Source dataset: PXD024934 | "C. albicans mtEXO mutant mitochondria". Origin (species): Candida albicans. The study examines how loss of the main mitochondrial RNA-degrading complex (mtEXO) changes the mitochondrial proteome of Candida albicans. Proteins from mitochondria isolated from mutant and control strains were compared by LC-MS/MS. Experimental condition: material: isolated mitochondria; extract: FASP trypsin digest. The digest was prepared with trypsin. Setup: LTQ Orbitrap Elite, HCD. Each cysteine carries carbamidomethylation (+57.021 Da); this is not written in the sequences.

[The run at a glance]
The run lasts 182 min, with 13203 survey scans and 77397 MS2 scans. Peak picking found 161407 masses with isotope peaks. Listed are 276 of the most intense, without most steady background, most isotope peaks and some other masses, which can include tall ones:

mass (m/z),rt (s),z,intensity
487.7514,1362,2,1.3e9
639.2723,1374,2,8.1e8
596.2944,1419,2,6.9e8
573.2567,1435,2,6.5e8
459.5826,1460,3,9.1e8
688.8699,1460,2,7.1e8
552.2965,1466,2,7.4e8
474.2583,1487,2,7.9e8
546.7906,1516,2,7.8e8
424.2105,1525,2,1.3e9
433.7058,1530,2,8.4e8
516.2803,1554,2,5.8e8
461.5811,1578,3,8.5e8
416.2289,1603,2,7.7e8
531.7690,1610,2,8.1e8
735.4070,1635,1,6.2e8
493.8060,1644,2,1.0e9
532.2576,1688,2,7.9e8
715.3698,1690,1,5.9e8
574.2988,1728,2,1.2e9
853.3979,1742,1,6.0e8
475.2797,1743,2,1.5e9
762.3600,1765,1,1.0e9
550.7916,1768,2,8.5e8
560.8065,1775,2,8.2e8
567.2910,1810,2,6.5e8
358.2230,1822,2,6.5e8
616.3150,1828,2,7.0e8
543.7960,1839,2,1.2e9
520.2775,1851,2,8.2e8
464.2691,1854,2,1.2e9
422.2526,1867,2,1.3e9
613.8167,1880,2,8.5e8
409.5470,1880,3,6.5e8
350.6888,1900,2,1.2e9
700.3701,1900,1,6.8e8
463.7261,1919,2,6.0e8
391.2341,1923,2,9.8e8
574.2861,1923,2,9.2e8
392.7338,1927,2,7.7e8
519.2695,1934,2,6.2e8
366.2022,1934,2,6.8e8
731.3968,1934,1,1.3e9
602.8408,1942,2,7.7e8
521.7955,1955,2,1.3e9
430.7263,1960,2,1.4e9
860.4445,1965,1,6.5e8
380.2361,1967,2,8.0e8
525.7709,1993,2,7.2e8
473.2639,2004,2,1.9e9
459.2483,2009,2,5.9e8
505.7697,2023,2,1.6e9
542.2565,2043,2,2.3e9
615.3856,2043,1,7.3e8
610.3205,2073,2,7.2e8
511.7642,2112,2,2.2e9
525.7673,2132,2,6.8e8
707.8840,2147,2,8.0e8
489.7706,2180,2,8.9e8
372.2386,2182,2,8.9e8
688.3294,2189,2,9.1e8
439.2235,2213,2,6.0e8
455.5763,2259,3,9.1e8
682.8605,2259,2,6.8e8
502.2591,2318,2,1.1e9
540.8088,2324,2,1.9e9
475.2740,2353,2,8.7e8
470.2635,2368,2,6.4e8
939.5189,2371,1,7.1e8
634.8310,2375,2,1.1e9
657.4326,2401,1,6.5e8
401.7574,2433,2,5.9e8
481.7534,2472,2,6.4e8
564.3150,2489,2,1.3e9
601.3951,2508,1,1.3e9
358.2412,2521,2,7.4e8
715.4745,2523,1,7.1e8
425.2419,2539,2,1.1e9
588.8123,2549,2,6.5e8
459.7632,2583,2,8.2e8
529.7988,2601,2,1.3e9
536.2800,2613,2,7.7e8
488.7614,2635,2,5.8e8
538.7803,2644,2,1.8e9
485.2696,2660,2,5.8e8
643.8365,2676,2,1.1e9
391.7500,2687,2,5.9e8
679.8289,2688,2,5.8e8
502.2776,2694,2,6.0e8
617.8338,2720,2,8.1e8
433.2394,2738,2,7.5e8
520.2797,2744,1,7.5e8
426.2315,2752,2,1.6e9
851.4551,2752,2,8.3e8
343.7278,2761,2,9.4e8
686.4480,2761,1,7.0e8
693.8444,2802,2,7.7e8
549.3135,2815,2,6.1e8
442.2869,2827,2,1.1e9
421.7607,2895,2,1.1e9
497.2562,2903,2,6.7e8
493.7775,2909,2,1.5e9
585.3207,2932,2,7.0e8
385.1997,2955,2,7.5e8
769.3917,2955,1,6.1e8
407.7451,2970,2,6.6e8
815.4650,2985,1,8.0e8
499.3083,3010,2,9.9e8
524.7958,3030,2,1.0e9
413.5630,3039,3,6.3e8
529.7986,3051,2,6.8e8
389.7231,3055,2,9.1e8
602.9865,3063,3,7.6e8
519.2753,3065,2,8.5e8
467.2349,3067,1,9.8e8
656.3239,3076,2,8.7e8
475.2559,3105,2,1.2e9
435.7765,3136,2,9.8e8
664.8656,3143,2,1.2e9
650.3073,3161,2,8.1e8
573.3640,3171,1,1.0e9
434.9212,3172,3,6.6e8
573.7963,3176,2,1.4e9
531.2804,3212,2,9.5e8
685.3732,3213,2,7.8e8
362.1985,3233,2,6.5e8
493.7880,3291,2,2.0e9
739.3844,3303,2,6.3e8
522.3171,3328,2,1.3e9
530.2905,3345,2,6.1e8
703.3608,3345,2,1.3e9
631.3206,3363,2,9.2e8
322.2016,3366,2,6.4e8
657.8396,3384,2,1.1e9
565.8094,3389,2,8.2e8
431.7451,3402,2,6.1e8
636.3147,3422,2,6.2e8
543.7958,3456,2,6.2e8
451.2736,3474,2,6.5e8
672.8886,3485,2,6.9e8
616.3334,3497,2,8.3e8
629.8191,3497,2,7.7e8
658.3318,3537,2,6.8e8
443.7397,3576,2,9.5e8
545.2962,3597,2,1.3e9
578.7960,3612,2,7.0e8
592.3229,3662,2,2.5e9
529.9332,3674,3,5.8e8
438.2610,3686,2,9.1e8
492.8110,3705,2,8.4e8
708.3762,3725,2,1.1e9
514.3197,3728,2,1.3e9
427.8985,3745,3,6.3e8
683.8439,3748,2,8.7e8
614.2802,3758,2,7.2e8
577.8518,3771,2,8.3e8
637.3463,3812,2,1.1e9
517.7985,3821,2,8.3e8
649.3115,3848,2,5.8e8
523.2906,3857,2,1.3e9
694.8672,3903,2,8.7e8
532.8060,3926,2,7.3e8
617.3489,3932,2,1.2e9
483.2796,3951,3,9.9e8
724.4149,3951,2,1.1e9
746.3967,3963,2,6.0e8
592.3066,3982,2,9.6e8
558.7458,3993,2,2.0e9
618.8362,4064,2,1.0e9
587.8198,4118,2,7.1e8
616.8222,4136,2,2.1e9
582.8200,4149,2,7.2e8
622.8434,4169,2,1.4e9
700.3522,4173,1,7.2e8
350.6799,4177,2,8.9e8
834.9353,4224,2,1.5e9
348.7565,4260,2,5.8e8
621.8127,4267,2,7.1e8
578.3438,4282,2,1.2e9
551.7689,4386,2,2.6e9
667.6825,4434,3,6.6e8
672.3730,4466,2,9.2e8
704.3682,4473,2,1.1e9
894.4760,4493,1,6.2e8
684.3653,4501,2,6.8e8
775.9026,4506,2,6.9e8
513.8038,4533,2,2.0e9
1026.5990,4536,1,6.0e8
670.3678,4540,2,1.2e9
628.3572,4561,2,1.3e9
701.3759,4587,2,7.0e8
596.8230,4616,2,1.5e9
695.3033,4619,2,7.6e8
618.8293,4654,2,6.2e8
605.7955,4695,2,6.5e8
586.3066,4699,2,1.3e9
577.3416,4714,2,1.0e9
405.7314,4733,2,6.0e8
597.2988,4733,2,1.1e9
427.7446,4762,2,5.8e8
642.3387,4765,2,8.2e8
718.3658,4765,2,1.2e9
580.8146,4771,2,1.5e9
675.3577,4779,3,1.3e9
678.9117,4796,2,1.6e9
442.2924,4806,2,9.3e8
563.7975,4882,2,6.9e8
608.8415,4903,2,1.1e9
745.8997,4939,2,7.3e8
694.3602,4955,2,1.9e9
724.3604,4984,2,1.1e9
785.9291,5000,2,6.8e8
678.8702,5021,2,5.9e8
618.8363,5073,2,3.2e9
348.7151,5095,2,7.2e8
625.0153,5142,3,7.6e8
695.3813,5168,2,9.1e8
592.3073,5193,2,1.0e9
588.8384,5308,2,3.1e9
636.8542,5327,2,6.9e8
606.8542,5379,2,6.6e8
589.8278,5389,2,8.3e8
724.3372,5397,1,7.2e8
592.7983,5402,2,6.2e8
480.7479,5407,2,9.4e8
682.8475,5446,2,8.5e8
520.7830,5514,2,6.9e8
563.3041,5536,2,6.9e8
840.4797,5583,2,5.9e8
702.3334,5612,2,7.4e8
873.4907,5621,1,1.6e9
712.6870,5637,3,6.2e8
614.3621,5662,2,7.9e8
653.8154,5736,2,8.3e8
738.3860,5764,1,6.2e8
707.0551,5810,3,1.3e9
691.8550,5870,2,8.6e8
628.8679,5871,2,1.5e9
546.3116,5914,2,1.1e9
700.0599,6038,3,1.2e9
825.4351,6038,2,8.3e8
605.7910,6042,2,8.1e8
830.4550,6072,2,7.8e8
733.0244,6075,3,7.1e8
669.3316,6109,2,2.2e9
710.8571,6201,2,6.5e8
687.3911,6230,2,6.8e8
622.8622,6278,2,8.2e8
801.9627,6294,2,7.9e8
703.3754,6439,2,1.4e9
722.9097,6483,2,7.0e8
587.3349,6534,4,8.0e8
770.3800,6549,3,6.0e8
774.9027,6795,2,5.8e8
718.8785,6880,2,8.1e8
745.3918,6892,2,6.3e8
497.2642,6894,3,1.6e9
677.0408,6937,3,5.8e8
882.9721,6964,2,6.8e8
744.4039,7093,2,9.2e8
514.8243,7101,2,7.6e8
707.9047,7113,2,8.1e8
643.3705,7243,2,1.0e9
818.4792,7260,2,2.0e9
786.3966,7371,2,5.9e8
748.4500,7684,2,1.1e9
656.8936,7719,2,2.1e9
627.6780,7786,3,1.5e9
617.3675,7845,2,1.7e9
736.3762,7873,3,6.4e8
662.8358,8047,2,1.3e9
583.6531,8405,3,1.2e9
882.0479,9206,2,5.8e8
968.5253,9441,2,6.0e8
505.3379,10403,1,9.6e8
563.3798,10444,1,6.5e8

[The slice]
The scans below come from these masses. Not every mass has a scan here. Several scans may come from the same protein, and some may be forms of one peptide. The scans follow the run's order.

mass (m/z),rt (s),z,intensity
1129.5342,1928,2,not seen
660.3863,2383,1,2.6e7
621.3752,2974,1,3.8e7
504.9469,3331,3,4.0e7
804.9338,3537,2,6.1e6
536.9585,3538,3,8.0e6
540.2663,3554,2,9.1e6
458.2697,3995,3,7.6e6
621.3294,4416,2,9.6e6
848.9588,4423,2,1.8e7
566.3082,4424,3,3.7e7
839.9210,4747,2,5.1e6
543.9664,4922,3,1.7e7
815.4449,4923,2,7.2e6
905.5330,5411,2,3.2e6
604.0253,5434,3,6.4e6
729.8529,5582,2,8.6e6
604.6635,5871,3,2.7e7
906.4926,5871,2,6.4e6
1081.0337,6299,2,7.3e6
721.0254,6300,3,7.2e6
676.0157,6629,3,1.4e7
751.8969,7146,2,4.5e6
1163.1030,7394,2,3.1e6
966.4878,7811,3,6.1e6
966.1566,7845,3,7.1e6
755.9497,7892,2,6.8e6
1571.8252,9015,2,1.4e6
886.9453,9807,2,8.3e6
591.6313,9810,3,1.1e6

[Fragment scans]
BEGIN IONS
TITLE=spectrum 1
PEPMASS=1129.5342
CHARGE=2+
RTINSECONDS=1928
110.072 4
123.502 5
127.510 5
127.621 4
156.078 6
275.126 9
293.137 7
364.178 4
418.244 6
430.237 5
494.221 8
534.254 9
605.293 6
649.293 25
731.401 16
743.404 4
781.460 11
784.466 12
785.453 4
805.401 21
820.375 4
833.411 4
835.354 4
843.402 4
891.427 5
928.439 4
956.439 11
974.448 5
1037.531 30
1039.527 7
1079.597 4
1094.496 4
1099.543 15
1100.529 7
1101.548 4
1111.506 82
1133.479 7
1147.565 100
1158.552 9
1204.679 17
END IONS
Peptide matches: no peptide assigned

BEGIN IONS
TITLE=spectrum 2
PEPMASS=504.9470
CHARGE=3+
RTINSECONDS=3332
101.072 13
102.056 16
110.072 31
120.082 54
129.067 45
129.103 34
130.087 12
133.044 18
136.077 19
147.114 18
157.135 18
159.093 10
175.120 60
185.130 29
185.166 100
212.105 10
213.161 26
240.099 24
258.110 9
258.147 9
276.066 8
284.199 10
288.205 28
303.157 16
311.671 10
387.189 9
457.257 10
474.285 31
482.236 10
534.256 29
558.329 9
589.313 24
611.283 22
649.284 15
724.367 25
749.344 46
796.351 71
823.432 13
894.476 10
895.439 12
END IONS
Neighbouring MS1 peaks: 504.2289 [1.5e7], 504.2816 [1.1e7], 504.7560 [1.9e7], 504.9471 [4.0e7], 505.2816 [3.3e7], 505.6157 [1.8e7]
Peptide matches: {"KIQHDLNFLQEK": "tentative, 60%", "something unlisted": "tentative, 40%"}
From: TATA-binding protein-associated factor (TAF14, A0A1D8PH31), if the peptide is right
Peak assignments: 147.114 y(1) | 311.671 b(5) 2+ | 129.103 y(1)-H2O | 130.087 y(1)-NH3 | 258.147 y(2)-H2O | 387.189 y(3)-NH3 | 303.157 b(5)-NH3 2+ | 101.072 Q immonium | 102.056 E immonium | 110.072 H immonium | 120.082 F immonium

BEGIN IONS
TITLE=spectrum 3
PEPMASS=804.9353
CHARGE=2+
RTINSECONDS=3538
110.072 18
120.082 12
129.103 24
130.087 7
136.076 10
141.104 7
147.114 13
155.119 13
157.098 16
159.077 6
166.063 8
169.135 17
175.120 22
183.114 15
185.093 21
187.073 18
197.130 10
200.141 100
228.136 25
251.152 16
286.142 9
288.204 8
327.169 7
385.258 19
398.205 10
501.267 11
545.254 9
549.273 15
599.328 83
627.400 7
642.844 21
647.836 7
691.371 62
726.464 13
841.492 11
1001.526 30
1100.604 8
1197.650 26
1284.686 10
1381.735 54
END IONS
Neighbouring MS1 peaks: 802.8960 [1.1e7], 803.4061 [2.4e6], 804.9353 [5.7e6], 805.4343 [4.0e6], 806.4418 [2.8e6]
Peptide matches: {"NIPSPVCDVNKPLR": "confident, 99%"}
From: Translation factor GUF1, mitochondrial (GUF1, Q59P53)
Peak assignments: 175.120 y(1) | 288.204 y(2) | 385.258 y(3) | 627.400 y(5) | 726.464 y(6) | 841.492 y(7) | 1001.526 y(8) | 501.267 y(8) 2+ | 1100.604 y(9) | 1197.650 y(10) | 599.328 y(10) 2+ | 1284.686 y(11) | 642.844 y(11) 2+ | 1381.735 y(12) | 691.371 y(12) 2+ | 228.136 b(2) | 200.141 a(2) | 157.098 int. PS-CO | 169.135 int. PV-CO | 185.093 int. PS | 197.130 int. PV

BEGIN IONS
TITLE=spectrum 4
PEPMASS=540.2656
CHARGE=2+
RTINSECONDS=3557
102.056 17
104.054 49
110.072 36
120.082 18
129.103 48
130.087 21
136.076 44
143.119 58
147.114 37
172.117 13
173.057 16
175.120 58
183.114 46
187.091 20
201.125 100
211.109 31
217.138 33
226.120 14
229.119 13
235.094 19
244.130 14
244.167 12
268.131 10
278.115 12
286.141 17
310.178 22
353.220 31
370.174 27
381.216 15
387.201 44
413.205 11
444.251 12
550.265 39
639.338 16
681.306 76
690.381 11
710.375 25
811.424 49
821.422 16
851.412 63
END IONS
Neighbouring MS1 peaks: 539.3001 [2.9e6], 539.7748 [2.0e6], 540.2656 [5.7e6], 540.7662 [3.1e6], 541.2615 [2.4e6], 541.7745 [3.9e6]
Peptide matches: {"EVGIMYPDR": "confident, 99%"}
From: Translation factor GUF1, mitochondrial (GUF1, Q59P53)
Peak assignments: 175.120 y(1) | 387.201 y(3) | 550.265 y(4) | 681.306 y(5) | 851.412 y(7) | 229.119 b(2) | 286.141 b(3) | 370.174 y(3)-NH3 | 211.109 b(2)-H2O | 268.131 b(3)-H2O | 381.216 b(4)-H2O | 102.056 a(1) | 201.125 a(2) | 104.054 M immonium | 136.076 Y immonium

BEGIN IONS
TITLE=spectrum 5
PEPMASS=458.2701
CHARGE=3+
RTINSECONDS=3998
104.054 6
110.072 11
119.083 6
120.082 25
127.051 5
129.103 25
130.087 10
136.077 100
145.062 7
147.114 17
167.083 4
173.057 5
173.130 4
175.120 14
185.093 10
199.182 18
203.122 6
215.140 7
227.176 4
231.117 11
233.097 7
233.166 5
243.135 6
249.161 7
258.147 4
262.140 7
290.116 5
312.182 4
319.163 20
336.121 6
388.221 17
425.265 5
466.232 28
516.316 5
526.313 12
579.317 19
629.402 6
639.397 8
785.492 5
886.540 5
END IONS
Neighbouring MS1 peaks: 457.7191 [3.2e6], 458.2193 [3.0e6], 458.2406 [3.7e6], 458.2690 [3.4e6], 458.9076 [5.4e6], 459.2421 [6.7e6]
Peptide matches: {"LLEMTGVIKPGSK": "confident, 99%"}
From: Translation factor GUF1, mitochondrial (GUF1, Q59P53)
Peak assignments: 147.114 y(1) | 388.221 y(4) | 516.316 y(5) | 629.402 y(6) | 785.492 y(8) | 886.540 y(9) | 227.176 b(2) | 129.103 y(1)-H2O | 130.087 y(1)-NH3 | 199.182 a(2) | 104.054 M immonium
Further peaks fit a co-eluting peptide: DGYLFGDK/2 at m/z 457.72, with 173.057 b(2) | 262.140 y(2) | 319.163 y(3) | 336.121 b(3) | 466.232 y(4) | 579.317 y(5)

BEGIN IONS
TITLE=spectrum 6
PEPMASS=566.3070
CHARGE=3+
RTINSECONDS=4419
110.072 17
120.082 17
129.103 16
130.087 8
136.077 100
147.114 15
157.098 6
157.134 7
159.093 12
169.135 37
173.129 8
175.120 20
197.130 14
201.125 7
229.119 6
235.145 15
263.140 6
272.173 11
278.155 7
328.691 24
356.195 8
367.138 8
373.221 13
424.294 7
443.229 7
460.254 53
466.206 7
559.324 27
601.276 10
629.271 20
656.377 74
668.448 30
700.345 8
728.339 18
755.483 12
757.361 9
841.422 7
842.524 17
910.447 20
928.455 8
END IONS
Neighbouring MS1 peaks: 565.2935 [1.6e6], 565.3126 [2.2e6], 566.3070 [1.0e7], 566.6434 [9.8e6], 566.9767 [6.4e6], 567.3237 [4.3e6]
Peptide matches: {"YVNDHVISIPVSPTR": "confident, 99%"}
From: TATA-binding protein-associated factor (TAF14, A0A1D8PH31)
Peak assignments: 175.120 y(1) | 373.221 y(3) | 460.254 y(4) | 559.324 y(5) | 656.377 y(6) | 328.691 y(6) 2+ | 263.140 b(2) | 629.271 b(5) | 728.339 b(6) | 841.422 b(7) | 928.455 b(8) | 356.195 y(3)-NH3 | 443.229 y(4)-NH3 | 910.447 b(8)-H2O | 235.145 a(2) | 601.276 a(5) | 700.345 a(6) | 169.135 int. PV-CO | 173.129 int. IS-CO | 197.130 int. PV | 201.125 int. IS | 367.138 int. NDH | 466.206 int. VNDH | 110.072 H immonium | 136.077 Y immonium

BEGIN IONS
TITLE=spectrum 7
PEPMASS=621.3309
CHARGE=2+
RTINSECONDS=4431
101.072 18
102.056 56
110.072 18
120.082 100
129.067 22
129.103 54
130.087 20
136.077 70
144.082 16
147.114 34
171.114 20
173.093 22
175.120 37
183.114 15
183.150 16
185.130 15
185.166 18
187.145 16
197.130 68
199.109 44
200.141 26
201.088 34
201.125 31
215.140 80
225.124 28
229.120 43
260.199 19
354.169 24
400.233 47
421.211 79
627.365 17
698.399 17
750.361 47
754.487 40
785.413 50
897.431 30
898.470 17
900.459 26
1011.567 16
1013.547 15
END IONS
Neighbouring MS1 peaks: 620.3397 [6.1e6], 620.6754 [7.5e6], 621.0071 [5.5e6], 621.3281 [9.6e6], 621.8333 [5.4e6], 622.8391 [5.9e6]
Peptide matches: {"IDLDSANIPGAR": "confident, 99%"}
From: Translation factor GUF1, mitochondrial (GUF1, Q59P53)
Peak assignments: 175.120 y(1) | 400.233 y(4) | 627.365 y(6) | 698.399 y(7) | 900.459 y(9) | 1013.547 y(10) | 229.120 b(2) | 201.125 a(2)

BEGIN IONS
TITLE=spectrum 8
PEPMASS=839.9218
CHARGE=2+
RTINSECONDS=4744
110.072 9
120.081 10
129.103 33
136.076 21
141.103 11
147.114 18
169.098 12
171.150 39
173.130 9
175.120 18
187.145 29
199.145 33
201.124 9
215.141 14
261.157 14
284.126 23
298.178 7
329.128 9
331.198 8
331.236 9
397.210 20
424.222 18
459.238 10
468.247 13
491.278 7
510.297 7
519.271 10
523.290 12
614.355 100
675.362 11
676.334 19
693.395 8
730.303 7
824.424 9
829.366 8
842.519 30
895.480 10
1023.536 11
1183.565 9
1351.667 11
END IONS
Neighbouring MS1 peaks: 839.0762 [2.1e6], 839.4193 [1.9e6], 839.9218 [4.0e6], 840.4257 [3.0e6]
Peptide matches: {"VVEPACGAAMAVVYNK": "confident, 99%"}
From: L-serine ammonia-lyase (CHA1, A0A1D8PGA8)
Peak assignments: 147.114 y(1) | 261.157 y(2) | 424.222 y(3) | 523.290 y(4) | 693.395 y(6) | 895.480 y(8) | 1023.536 y(10) | 1183.565 y(11) | 1351.667 y(13) | 676.334 y(13) 2+ | 199.145 b(2) | 129.103 y(1)-H2O | 171.150 a(2) | 329.128 int. PAC | 397.210 int. VEPA | 136.076 Y immonium

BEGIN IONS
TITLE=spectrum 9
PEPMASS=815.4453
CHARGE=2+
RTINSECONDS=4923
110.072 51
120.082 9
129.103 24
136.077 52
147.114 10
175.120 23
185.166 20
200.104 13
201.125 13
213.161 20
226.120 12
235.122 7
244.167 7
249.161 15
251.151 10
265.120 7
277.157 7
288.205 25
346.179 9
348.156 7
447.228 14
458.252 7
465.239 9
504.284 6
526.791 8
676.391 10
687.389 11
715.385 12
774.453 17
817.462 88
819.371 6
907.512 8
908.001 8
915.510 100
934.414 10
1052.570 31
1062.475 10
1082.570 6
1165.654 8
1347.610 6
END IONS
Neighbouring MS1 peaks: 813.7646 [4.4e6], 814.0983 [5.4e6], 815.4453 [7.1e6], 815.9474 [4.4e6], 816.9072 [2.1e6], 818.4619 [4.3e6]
Peptide matches: {"VTYTLHPTFANPIR": "fairly confident, 90%"}
From: TATA-binding protein-associated factor (TAF14, A0A1D8PH31)
Peak assignments: 175.120 y(1) | 288.205 y(2) | 915.510 y(8) | 1052.570 y(9) | 526.791 y(9) 2+ | 1165.654 y(10) | 201.125 b(2) | 465.239 b(4) | 715.385 b(6) | 346.179 b(3)-H2O | 447.228 b(4)-H2O | 687.389 a(6) | 235.122 int. HP | 251.151 int. LH | 265.120 int. TY | 110.072 H immonium | 120.082 F immonium | 136.077 Y immonium
Further peaks fit a co-eluting peptide: VLADGIQDAEDLSER/2 at m/z 815.90, with 213.161 b(2) | 504.284 y(4) | 934.414 y(8) | 1062.475 y(9) | 1347.610 y(12)

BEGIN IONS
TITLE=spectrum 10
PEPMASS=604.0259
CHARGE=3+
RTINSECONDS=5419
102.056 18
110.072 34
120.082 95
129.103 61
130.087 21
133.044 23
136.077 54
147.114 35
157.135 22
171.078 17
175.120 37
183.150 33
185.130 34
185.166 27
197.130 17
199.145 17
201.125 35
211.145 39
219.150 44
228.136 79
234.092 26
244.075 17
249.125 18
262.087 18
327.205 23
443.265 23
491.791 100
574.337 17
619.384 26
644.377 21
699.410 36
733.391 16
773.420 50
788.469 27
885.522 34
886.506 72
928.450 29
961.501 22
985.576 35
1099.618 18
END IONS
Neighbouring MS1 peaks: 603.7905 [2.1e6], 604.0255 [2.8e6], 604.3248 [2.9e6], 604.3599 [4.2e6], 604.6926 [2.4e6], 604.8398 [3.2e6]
Peptide matches: {"CTVVLPIISKPVVQEK": "fairly confident, 90%"}
From: L-serine ammonia-lyase (CHA1, A0A1D8PGA8)
Peak assignments: 147.114 y(1) | 699.410 y(6) | 619.384 y(11) 2+ | 262.087 b(2) | 129.103 y(1)-H2O | 130.087 y(1)-NH3 | 244.075 b(2)-H2O | 133.044 a(1) | 234.092 a(2) | 102.056 E immonium

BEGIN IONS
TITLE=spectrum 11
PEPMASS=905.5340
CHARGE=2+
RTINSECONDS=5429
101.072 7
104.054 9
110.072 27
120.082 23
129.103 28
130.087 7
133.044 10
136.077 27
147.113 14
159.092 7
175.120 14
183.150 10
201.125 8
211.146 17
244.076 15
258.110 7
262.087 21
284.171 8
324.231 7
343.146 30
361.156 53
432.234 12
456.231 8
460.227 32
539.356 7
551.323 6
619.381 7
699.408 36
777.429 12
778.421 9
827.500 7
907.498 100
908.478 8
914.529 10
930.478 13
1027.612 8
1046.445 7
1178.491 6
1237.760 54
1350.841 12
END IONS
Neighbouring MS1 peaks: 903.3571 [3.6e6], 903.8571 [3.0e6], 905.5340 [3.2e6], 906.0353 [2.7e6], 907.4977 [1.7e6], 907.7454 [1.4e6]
The same neutral mass as scan 10, at another charge and at about the same time. Recurring here: scan 10's b(2), y(1), y(6) and y(11) 2+.
Peptide matches: {"CTVVLPIISKPVVQEK": "confident, 99%"}
From: L-serine ammonia-lyase (CHA1, A0A1D8PGA8)
Peak assignments: 147.113 y(1) | 699.408 y(6) | 827.500 y(7) | 914.529 y(8) | 1027.612 y(9) | 1237.760 y(11) | 619.381 y(11) 2+ | 1350.841 y(12) | 262.087 b(2) | 361.156 b(3) | 460.227 b(4) | 129.103 y(1)-H2O | 130.087 y(1)-NH3 | 244.076 b(2)-H2O | 343.146 b(3)-H2O | 133.044 a(1) | 183.150 int. LP-CO | 201.125 int. TV | 211.146 int. LP | 258.110 int. QE | 324.231 int. LPI | 539.356 int. PIISK | 101.072 Q immonium

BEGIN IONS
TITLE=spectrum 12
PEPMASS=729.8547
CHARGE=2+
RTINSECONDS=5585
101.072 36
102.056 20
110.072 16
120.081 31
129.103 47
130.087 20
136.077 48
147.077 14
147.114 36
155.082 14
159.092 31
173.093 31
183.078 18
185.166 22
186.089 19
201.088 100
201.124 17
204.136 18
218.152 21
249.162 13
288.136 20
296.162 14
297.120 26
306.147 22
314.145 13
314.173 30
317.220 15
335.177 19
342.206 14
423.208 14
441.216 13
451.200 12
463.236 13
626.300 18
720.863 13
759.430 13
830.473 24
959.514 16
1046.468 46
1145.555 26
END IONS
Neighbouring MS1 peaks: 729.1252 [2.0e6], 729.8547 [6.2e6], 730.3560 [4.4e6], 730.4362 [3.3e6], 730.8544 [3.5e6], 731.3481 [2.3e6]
Peptide matches: {"EALVGDTFYQMGK": "confident, 99%"}
From: Translation factor GUF1, mitochondrial (GUF1, Q59P53)
Peak assignments: 147.114 y(1) | 204.136 y(2) | 335.177 y(3) | 463.236 y(4) | 626.300 y(5) | 1046.468 y(9) | 201.088 b(2) | 314.173 b(3) | 129.103 y(1)-H2O | 130.087 y(1)-NH3 | 183.078 b(2)-H2O | 296.162 b(3)-H2O | 102.056 a(1) | 173.093 a(2) | 101.072 Q immonium | 120.081 F immonium | 136.077 Y immonium
Further peaks fit a co-eluting peptide: QGQWEAAEEIVAK/2 at m/z 729.87, with 186.089 b(2) | 218.152 y(2) | 314.145 b(3) | 317.220 y(3) | 759.430 y(7) | 959.514 y(9)

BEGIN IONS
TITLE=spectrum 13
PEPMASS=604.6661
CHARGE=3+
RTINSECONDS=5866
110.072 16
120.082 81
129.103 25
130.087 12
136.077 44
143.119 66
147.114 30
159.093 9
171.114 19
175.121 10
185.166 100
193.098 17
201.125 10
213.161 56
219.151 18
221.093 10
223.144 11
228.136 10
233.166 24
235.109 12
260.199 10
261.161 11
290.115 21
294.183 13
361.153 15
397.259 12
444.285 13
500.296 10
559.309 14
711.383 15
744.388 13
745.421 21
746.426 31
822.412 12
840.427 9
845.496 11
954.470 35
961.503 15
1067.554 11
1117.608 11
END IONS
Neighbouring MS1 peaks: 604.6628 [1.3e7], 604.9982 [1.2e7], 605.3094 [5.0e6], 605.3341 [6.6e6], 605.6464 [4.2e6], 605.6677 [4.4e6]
Peptide matches: {"IVLFGNTINEADQHLK": "confident, 99%"}
From: L-serine ammonia-lyase (CHA1, A0A1D8PGA8)
Peak assignments: 147.114 y(1) | 260.199 y(2) | 397.259 y(3) | 711.383 y(6) | 840.427 y(7) | 954.470 y(8) | 1067.554 y(9) | 213.161 b(2) | 129.103 y(1)-H2O | 130.087 y(1)-NH3 | 822.412 y(7)-H2O | 185.166 a(2) | 228.136 int. IN | 233.166 int. LF-CO | 261.161 int. LF | 110.072 H immonium | 120.082 F immonium

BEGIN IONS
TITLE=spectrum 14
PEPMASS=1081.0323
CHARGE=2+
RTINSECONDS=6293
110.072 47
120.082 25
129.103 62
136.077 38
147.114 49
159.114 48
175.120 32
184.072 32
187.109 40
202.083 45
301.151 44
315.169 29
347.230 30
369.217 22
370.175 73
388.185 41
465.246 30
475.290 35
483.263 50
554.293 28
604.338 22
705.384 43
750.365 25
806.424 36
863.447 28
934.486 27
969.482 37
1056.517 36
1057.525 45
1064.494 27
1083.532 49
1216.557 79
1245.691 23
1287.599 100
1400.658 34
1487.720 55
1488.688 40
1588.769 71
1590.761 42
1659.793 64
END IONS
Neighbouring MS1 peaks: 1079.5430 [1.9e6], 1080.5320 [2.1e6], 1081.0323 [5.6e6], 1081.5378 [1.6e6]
Peptide matches: {"SVNSLATSLACSYTTEQSLK with an M+1 precursor": "confident, 99%"}
From: L-serine ammonia-lyase (CHA1, A0A1D8PGA8)
Peak assignments: 147.114 y(1) | 347.230 y(3) | 475.290 y(4) | 604.338 y(5) | 705.384 y(6) | 806.424 y(7) | 969.482 y(8) | 1056.517 y(9) | 1216.557 y(10) | 1287.599 y(11) | 1400.658 y(12) | 1487.720 y(13) | 1588.769 y(14) | 1659.793 y(15) | 187.109 b(2) | 301.151 b(3) | 388.185 b(4) | 129.103 y(1)-H2O | 370.175 b(4)-H2O | 483.263 b(5)-H2O | 554.293 b(6)-H2O | 159.114 a(2) | 184.072 int. NS-H2O | 202.083 int. NS | 315.169 int. NSL | 136.077 Y immonium | 1057.525 y(9) iso1

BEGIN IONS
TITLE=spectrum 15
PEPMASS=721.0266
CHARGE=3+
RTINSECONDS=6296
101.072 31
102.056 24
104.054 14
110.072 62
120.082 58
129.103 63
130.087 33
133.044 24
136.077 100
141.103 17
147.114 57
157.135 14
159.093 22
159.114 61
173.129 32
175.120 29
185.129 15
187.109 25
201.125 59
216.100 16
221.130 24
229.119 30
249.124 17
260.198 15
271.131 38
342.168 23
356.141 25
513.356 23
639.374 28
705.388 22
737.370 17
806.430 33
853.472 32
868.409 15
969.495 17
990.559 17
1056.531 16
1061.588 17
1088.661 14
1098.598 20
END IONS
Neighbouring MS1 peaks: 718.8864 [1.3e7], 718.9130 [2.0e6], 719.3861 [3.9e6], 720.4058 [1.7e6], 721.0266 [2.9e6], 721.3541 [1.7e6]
Peptide matches: {"SVNSLATSLACSYTTEQSLK with an M+1 precursor": "fairly confident, 90%"}
From: L-serine ammonia-lyase (CHA1, A0A1D8PGA8)
Peak assignments: 147.114 y(1) | 260.198 y(2) | 705.388 y(6) | 806.430 y(7) | 969.495 y(8) | 1056.531 y(9) | 187.109 b(2) | 129.103 y(1)-H2O | 130.087 y(1)-NH3 | 159.114 a(2) | 101.072 Q immonium | 102.056 E immonium | 133.044 C(cam) immonium | 136.077 Y immonium

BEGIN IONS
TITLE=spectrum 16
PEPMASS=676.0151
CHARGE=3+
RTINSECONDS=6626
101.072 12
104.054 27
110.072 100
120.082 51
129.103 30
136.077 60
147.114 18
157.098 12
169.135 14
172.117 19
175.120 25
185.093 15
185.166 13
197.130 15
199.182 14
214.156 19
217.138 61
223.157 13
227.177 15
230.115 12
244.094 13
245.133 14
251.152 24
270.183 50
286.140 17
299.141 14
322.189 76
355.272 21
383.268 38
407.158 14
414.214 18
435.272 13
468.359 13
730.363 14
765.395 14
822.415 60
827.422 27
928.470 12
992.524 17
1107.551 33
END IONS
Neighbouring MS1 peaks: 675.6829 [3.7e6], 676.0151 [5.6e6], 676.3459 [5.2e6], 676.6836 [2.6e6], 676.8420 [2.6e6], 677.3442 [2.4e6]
Peptide matches: {"QDYLLHLVDTPGHVDFR with an M+1 precursor": "fairly confident, 90%"}
From: Translation factor GUF1, mitochondrial (GUF1, Q59P53)
Peak assignments: 175.120 y(1) | 322.189 y(2) | 730.363 y(6) | 827.422 y(7) | 414.214 y(7) 2+ | 928.470 y(8) | 244.094 b(2) | 407.158 b(3) | 101.072 a(1) | 199.182 int. LL-CO | 223.157 int. LH-CO | 227.177 int. LL | 251.152 int. LH | 110.072 H immonium | 120.082 F immonium | 136.077 Y immonium

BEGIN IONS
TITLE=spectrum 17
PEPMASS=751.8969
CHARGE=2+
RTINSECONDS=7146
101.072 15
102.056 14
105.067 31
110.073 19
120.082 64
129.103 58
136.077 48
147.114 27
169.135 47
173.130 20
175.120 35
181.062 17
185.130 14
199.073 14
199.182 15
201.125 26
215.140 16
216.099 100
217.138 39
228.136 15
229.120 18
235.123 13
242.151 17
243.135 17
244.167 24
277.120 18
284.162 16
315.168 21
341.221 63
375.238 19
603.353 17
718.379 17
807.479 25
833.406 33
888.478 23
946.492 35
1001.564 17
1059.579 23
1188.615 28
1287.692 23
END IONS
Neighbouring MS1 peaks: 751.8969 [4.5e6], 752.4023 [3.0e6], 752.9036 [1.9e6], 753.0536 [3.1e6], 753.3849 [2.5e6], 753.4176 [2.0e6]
Peptide matches: {"SQVELIDDIDSLR": "fairly confident, 90%"}
From: L-serine ammonia-lyase (CHA1, A0A1D8PGA8)
Peak assignments: 175.120 y(1) | 375.238 y(3) | 603.353 y(5) | 718.379 y(6) | 833.406 y(7) | 946.492 y(8) | 1059.579 y(9) | 1188.615 y(10) | 1287.692 y(11) | 216.099 b(2) | 315.168 b(3) | 199.073 b(2)-NH3 | 101.072 Q immonium | 102.056 E immonium

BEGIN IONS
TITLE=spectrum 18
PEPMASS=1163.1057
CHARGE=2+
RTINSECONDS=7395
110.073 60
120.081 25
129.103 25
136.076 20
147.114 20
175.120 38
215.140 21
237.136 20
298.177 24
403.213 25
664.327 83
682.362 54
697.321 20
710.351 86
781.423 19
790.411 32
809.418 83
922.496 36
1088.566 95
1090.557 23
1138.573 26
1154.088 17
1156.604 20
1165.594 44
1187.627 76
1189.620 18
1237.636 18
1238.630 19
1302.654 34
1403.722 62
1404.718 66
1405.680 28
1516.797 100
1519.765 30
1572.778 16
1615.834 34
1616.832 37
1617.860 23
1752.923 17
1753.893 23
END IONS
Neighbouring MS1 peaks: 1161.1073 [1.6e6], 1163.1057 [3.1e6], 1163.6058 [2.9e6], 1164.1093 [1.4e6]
Peptide matches: {"ITTEQHVLTDVPLVDNFPMR": "confident, 99%"}
From: TATA-binding protein-associated factor (TAF14, A0A1D8PH31)
Peak assignments: 175.120 y(1) | 403.213 y(3) | 664.327 y(5) | 1088.566 y(9) | 1187.627 y(10) | 1302.654 y(11) | 1403.722 y(12) | 1516.797 y(13) | 1615.834 y(14) | 1752.923 y(15) | 215.140 b(2) | 710.351 b(6) | 809.418 b(7) | 922.496 b(8) | 1138.573 b(10) | 1237.636 b(11) | 298.177 b(3)-H2O | 781.423 a(7) | 1154.088 p-H2O 2+ | 237.136 int. HV | 110.073 H immonium | 120.081 F immonium | 1238.630 b(11) iso1 | 1404.718 y(12) iso1 | 1616.832 y(14) iso1

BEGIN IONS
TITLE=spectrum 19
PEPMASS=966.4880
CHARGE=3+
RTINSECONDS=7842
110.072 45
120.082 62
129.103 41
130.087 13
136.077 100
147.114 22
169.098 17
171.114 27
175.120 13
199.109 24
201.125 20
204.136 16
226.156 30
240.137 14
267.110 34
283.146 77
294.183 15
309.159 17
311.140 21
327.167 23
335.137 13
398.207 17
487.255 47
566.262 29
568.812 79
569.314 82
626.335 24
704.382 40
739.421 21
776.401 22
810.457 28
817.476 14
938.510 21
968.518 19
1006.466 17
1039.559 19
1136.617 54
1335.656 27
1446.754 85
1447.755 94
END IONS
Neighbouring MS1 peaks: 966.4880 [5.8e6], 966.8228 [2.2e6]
Peptide matches: {"HEGLEPLPGFEEPKPMVFVGAFPADGK with an M+2 precursor": "fairly confident, 85%", "something unlisted": "doubtful, 15%"}
From: Translation factor GUF1, mitochondrial (GUF1, Q59P53)
Peak assignments: 147.114 y(1) | 204.136 y(2) | 487.255 y(5) | 267.110 b(2) | 566.262 b(5) | 776.401 b(7) | 129.103 y(1)-H2O | 130.087 y(1)-NH3 | 1446.754 y(14)-NH3 | 110.072 H immonium | 120.082 F immonium | 1447.755 y(14)-NH3 iso1

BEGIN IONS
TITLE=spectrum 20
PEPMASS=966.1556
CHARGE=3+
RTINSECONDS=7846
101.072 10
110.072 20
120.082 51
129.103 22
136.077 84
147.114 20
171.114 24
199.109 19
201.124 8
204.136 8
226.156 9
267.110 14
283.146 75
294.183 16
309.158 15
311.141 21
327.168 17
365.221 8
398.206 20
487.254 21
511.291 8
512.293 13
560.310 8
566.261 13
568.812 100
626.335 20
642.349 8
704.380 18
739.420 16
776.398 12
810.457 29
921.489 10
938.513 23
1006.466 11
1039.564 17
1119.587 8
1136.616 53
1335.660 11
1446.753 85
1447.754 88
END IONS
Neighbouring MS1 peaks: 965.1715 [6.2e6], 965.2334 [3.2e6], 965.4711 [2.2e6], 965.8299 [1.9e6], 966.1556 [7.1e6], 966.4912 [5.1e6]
Peptide matches: {"HEGLEPLPGFEEPKPMVFVGAFPADGK with an M+1 precursor": "leaning, 80%", "something unlisted": "doubtful, 20%"}
From: Translation factor GUF1, mitochondrial (GUF1, Q59P53), if the peptide is right
Peak assignments: 147.114 y(1) | 204.136 y(2) | 487.254 y(5) | 267.110 b(2) | 566.261 b(5) | 776.398 b(7) | 129.103 y(1)-H2O | 1446.753 y(14)-NH3 | 365.221 int. PLPG | 512.293 int. PLPGF | 110.072 H immonium | 120.082 F immonium | 1447.754 y(14)-NH3 iso1

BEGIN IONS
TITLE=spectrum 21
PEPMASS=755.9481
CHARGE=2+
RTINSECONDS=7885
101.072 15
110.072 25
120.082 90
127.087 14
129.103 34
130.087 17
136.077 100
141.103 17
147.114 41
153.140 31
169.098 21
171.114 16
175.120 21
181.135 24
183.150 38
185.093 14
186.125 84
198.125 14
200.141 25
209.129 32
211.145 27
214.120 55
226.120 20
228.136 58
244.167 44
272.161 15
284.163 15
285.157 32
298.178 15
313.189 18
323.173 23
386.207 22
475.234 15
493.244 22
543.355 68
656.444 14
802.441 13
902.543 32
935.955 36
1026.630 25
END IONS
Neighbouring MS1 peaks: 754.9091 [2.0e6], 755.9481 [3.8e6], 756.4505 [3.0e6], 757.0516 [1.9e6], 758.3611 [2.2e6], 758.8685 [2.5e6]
Peptide matches: {"TGLNVEQIIPSVIK": "fairly confident, 90%"}
From: Translation factor GUF1, mitochondrial (GUF1, Q59P53)
Peak assignments: 147.114 y(1) | 543.355 y(5) | 656.444 y(6) | 1026.630 y(9) | 272.161 b(3) | 386.207 b(4) | 129.103 y(1)-H2O | 130.087 y(1)-NH3 | 244.167 a(3) | 101.072 Q immonium

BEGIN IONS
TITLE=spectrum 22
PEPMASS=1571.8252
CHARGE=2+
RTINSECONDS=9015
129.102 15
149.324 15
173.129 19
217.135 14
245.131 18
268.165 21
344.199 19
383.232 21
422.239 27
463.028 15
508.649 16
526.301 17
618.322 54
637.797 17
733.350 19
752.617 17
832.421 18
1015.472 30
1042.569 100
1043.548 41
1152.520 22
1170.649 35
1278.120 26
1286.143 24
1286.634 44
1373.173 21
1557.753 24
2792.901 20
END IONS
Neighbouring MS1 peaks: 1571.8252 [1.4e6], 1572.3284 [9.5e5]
Peptide matches: no confident match

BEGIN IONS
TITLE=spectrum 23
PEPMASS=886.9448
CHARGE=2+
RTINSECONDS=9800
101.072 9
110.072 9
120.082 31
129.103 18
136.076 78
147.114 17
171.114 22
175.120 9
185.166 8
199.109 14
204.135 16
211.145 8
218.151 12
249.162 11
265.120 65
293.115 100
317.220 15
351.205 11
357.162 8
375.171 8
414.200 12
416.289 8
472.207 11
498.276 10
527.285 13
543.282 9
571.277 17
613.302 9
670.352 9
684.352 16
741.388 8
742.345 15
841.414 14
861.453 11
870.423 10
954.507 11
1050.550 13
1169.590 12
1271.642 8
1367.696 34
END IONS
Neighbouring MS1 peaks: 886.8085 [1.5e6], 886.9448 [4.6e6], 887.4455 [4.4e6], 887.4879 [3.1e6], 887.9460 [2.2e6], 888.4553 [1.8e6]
Peptide matches: {"YEIPTSQLVEDFFGK": "confident, 99%"}
From: Translation factor GUF1, mitochondrial (GUF1, Q59P53)
Peak assignments: 147.114 y(1) | 204.135 y(2) | 351.205 y(3) | 498.276 y(4) | 613.302 y(5) | 742.345 y(6) | 841.414 y(7) | 954.507 y(8) | 1169.590 y(10) | 1367.696 y(12) | 684.352 y(12) 2+ | 293.115 b(2) | 129.103 y(1)-H2O | 265.120 a(2) | 171.114 int. PT-CO | 199.109 int. PT | 211.145 int. IP | 414.200 int. PTSQ | 527.285 int. PTSQL | 101.072 Q immonium | 120.082 F immonium | 136.076 Y immonium

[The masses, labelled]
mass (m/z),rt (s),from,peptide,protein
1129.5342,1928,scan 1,unknown,-
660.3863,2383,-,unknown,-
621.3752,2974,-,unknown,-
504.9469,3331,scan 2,KIQHDLNFLQEK (uncertain),"TAF14, if the peptide is right"
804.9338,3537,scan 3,NIPSPVCDVNKPLR,GUF1
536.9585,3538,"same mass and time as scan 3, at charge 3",NIPSPVCDVNKPLR,GUF1
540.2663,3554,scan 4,EVGIMYPDR,GUF1
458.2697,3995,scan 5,LLEMTGVIKPGSK,GUF1
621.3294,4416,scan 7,IDLDSANIPGAR,GUF1
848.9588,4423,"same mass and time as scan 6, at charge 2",YVNDHVISIPVSPTR,TAF14
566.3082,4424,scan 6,YVNDHVISIPVSPTR,TAF14
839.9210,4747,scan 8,VVEPACGAAMAVVYNK,CHA1
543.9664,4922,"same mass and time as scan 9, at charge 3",VTYTLHPTFANPIR,TAF14
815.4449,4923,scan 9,VTYTLHPTFANPIR,TAF14
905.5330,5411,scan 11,CTVVLPIISKPVVQEK,CHA1
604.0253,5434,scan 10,CTVVLPIISKPVVQEK,CHA1
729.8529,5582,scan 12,EALVGDTFYQMGK,GUF1
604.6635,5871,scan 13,IVLFGNTINEADQHLK,CHA1
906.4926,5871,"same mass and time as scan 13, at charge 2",IVLFGNTINEADQHLK,CHA1
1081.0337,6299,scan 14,SVNSLATSLACSYTTEQSLK with an M+1 precursor,CHA1
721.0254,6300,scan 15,SVNSLATSLACSYTTEQSLK with an M+1 precursor,CHA1
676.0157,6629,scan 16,QDYLLHLVDTPGHVDFR with an M+1 precursor,GUF1
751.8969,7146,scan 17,SQVELIDDIDSLR,CHA1
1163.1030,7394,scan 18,ITTEQHVLTDVPLVDNFPMR,TAF14
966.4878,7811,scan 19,HEGLEPLPGFEEPKPMVFVGAFPADGK with an M+2 precursor,GUF1
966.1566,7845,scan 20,HEGLEPLPGFEEPKPMVFVGAFPADGK with an M+1 precursor (uncertain),"GUF1, if the peptide is right"
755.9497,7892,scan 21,TGLNVEQIIPSVIK,GUF1
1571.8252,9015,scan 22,unknown,-
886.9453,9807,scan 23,YEIPTSQLVEDFFGK,GUF1
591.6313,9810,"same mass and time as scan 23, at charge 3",YEIPTSQLVEDFFGK,GUF1

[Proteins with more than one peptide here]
- Scans 3, 4, 5, 7, 12, 16, 19, 21 and 23: 9 peptides of Translation factor GUF1, mitochondrial (GUF1, Q59P53). These scans cover residues 79-91, 122-138, 186-197, 218-245, 289-297, 320-359 and 501-515 of its 654 residues. Scan 20 may belong here too.
- Scans 6, 9 and 18: 3 peptides of TATA-binding protein-associated factor (TAF14, A0A1D8PH31). These scans cover residues 10-29, 53-66 and 114-128 of its 263 residues. Scan 2 may belong here too.
- Scans 8, 10, 11, 13, 14, 15 and 17: 5 peptides of L-serine ammonia-lyase (CHA1, A0A1D8PGA8). These scans cover residues 100-115, 123-138, 239-258, 268-280 and 292-307 of its 353 residues.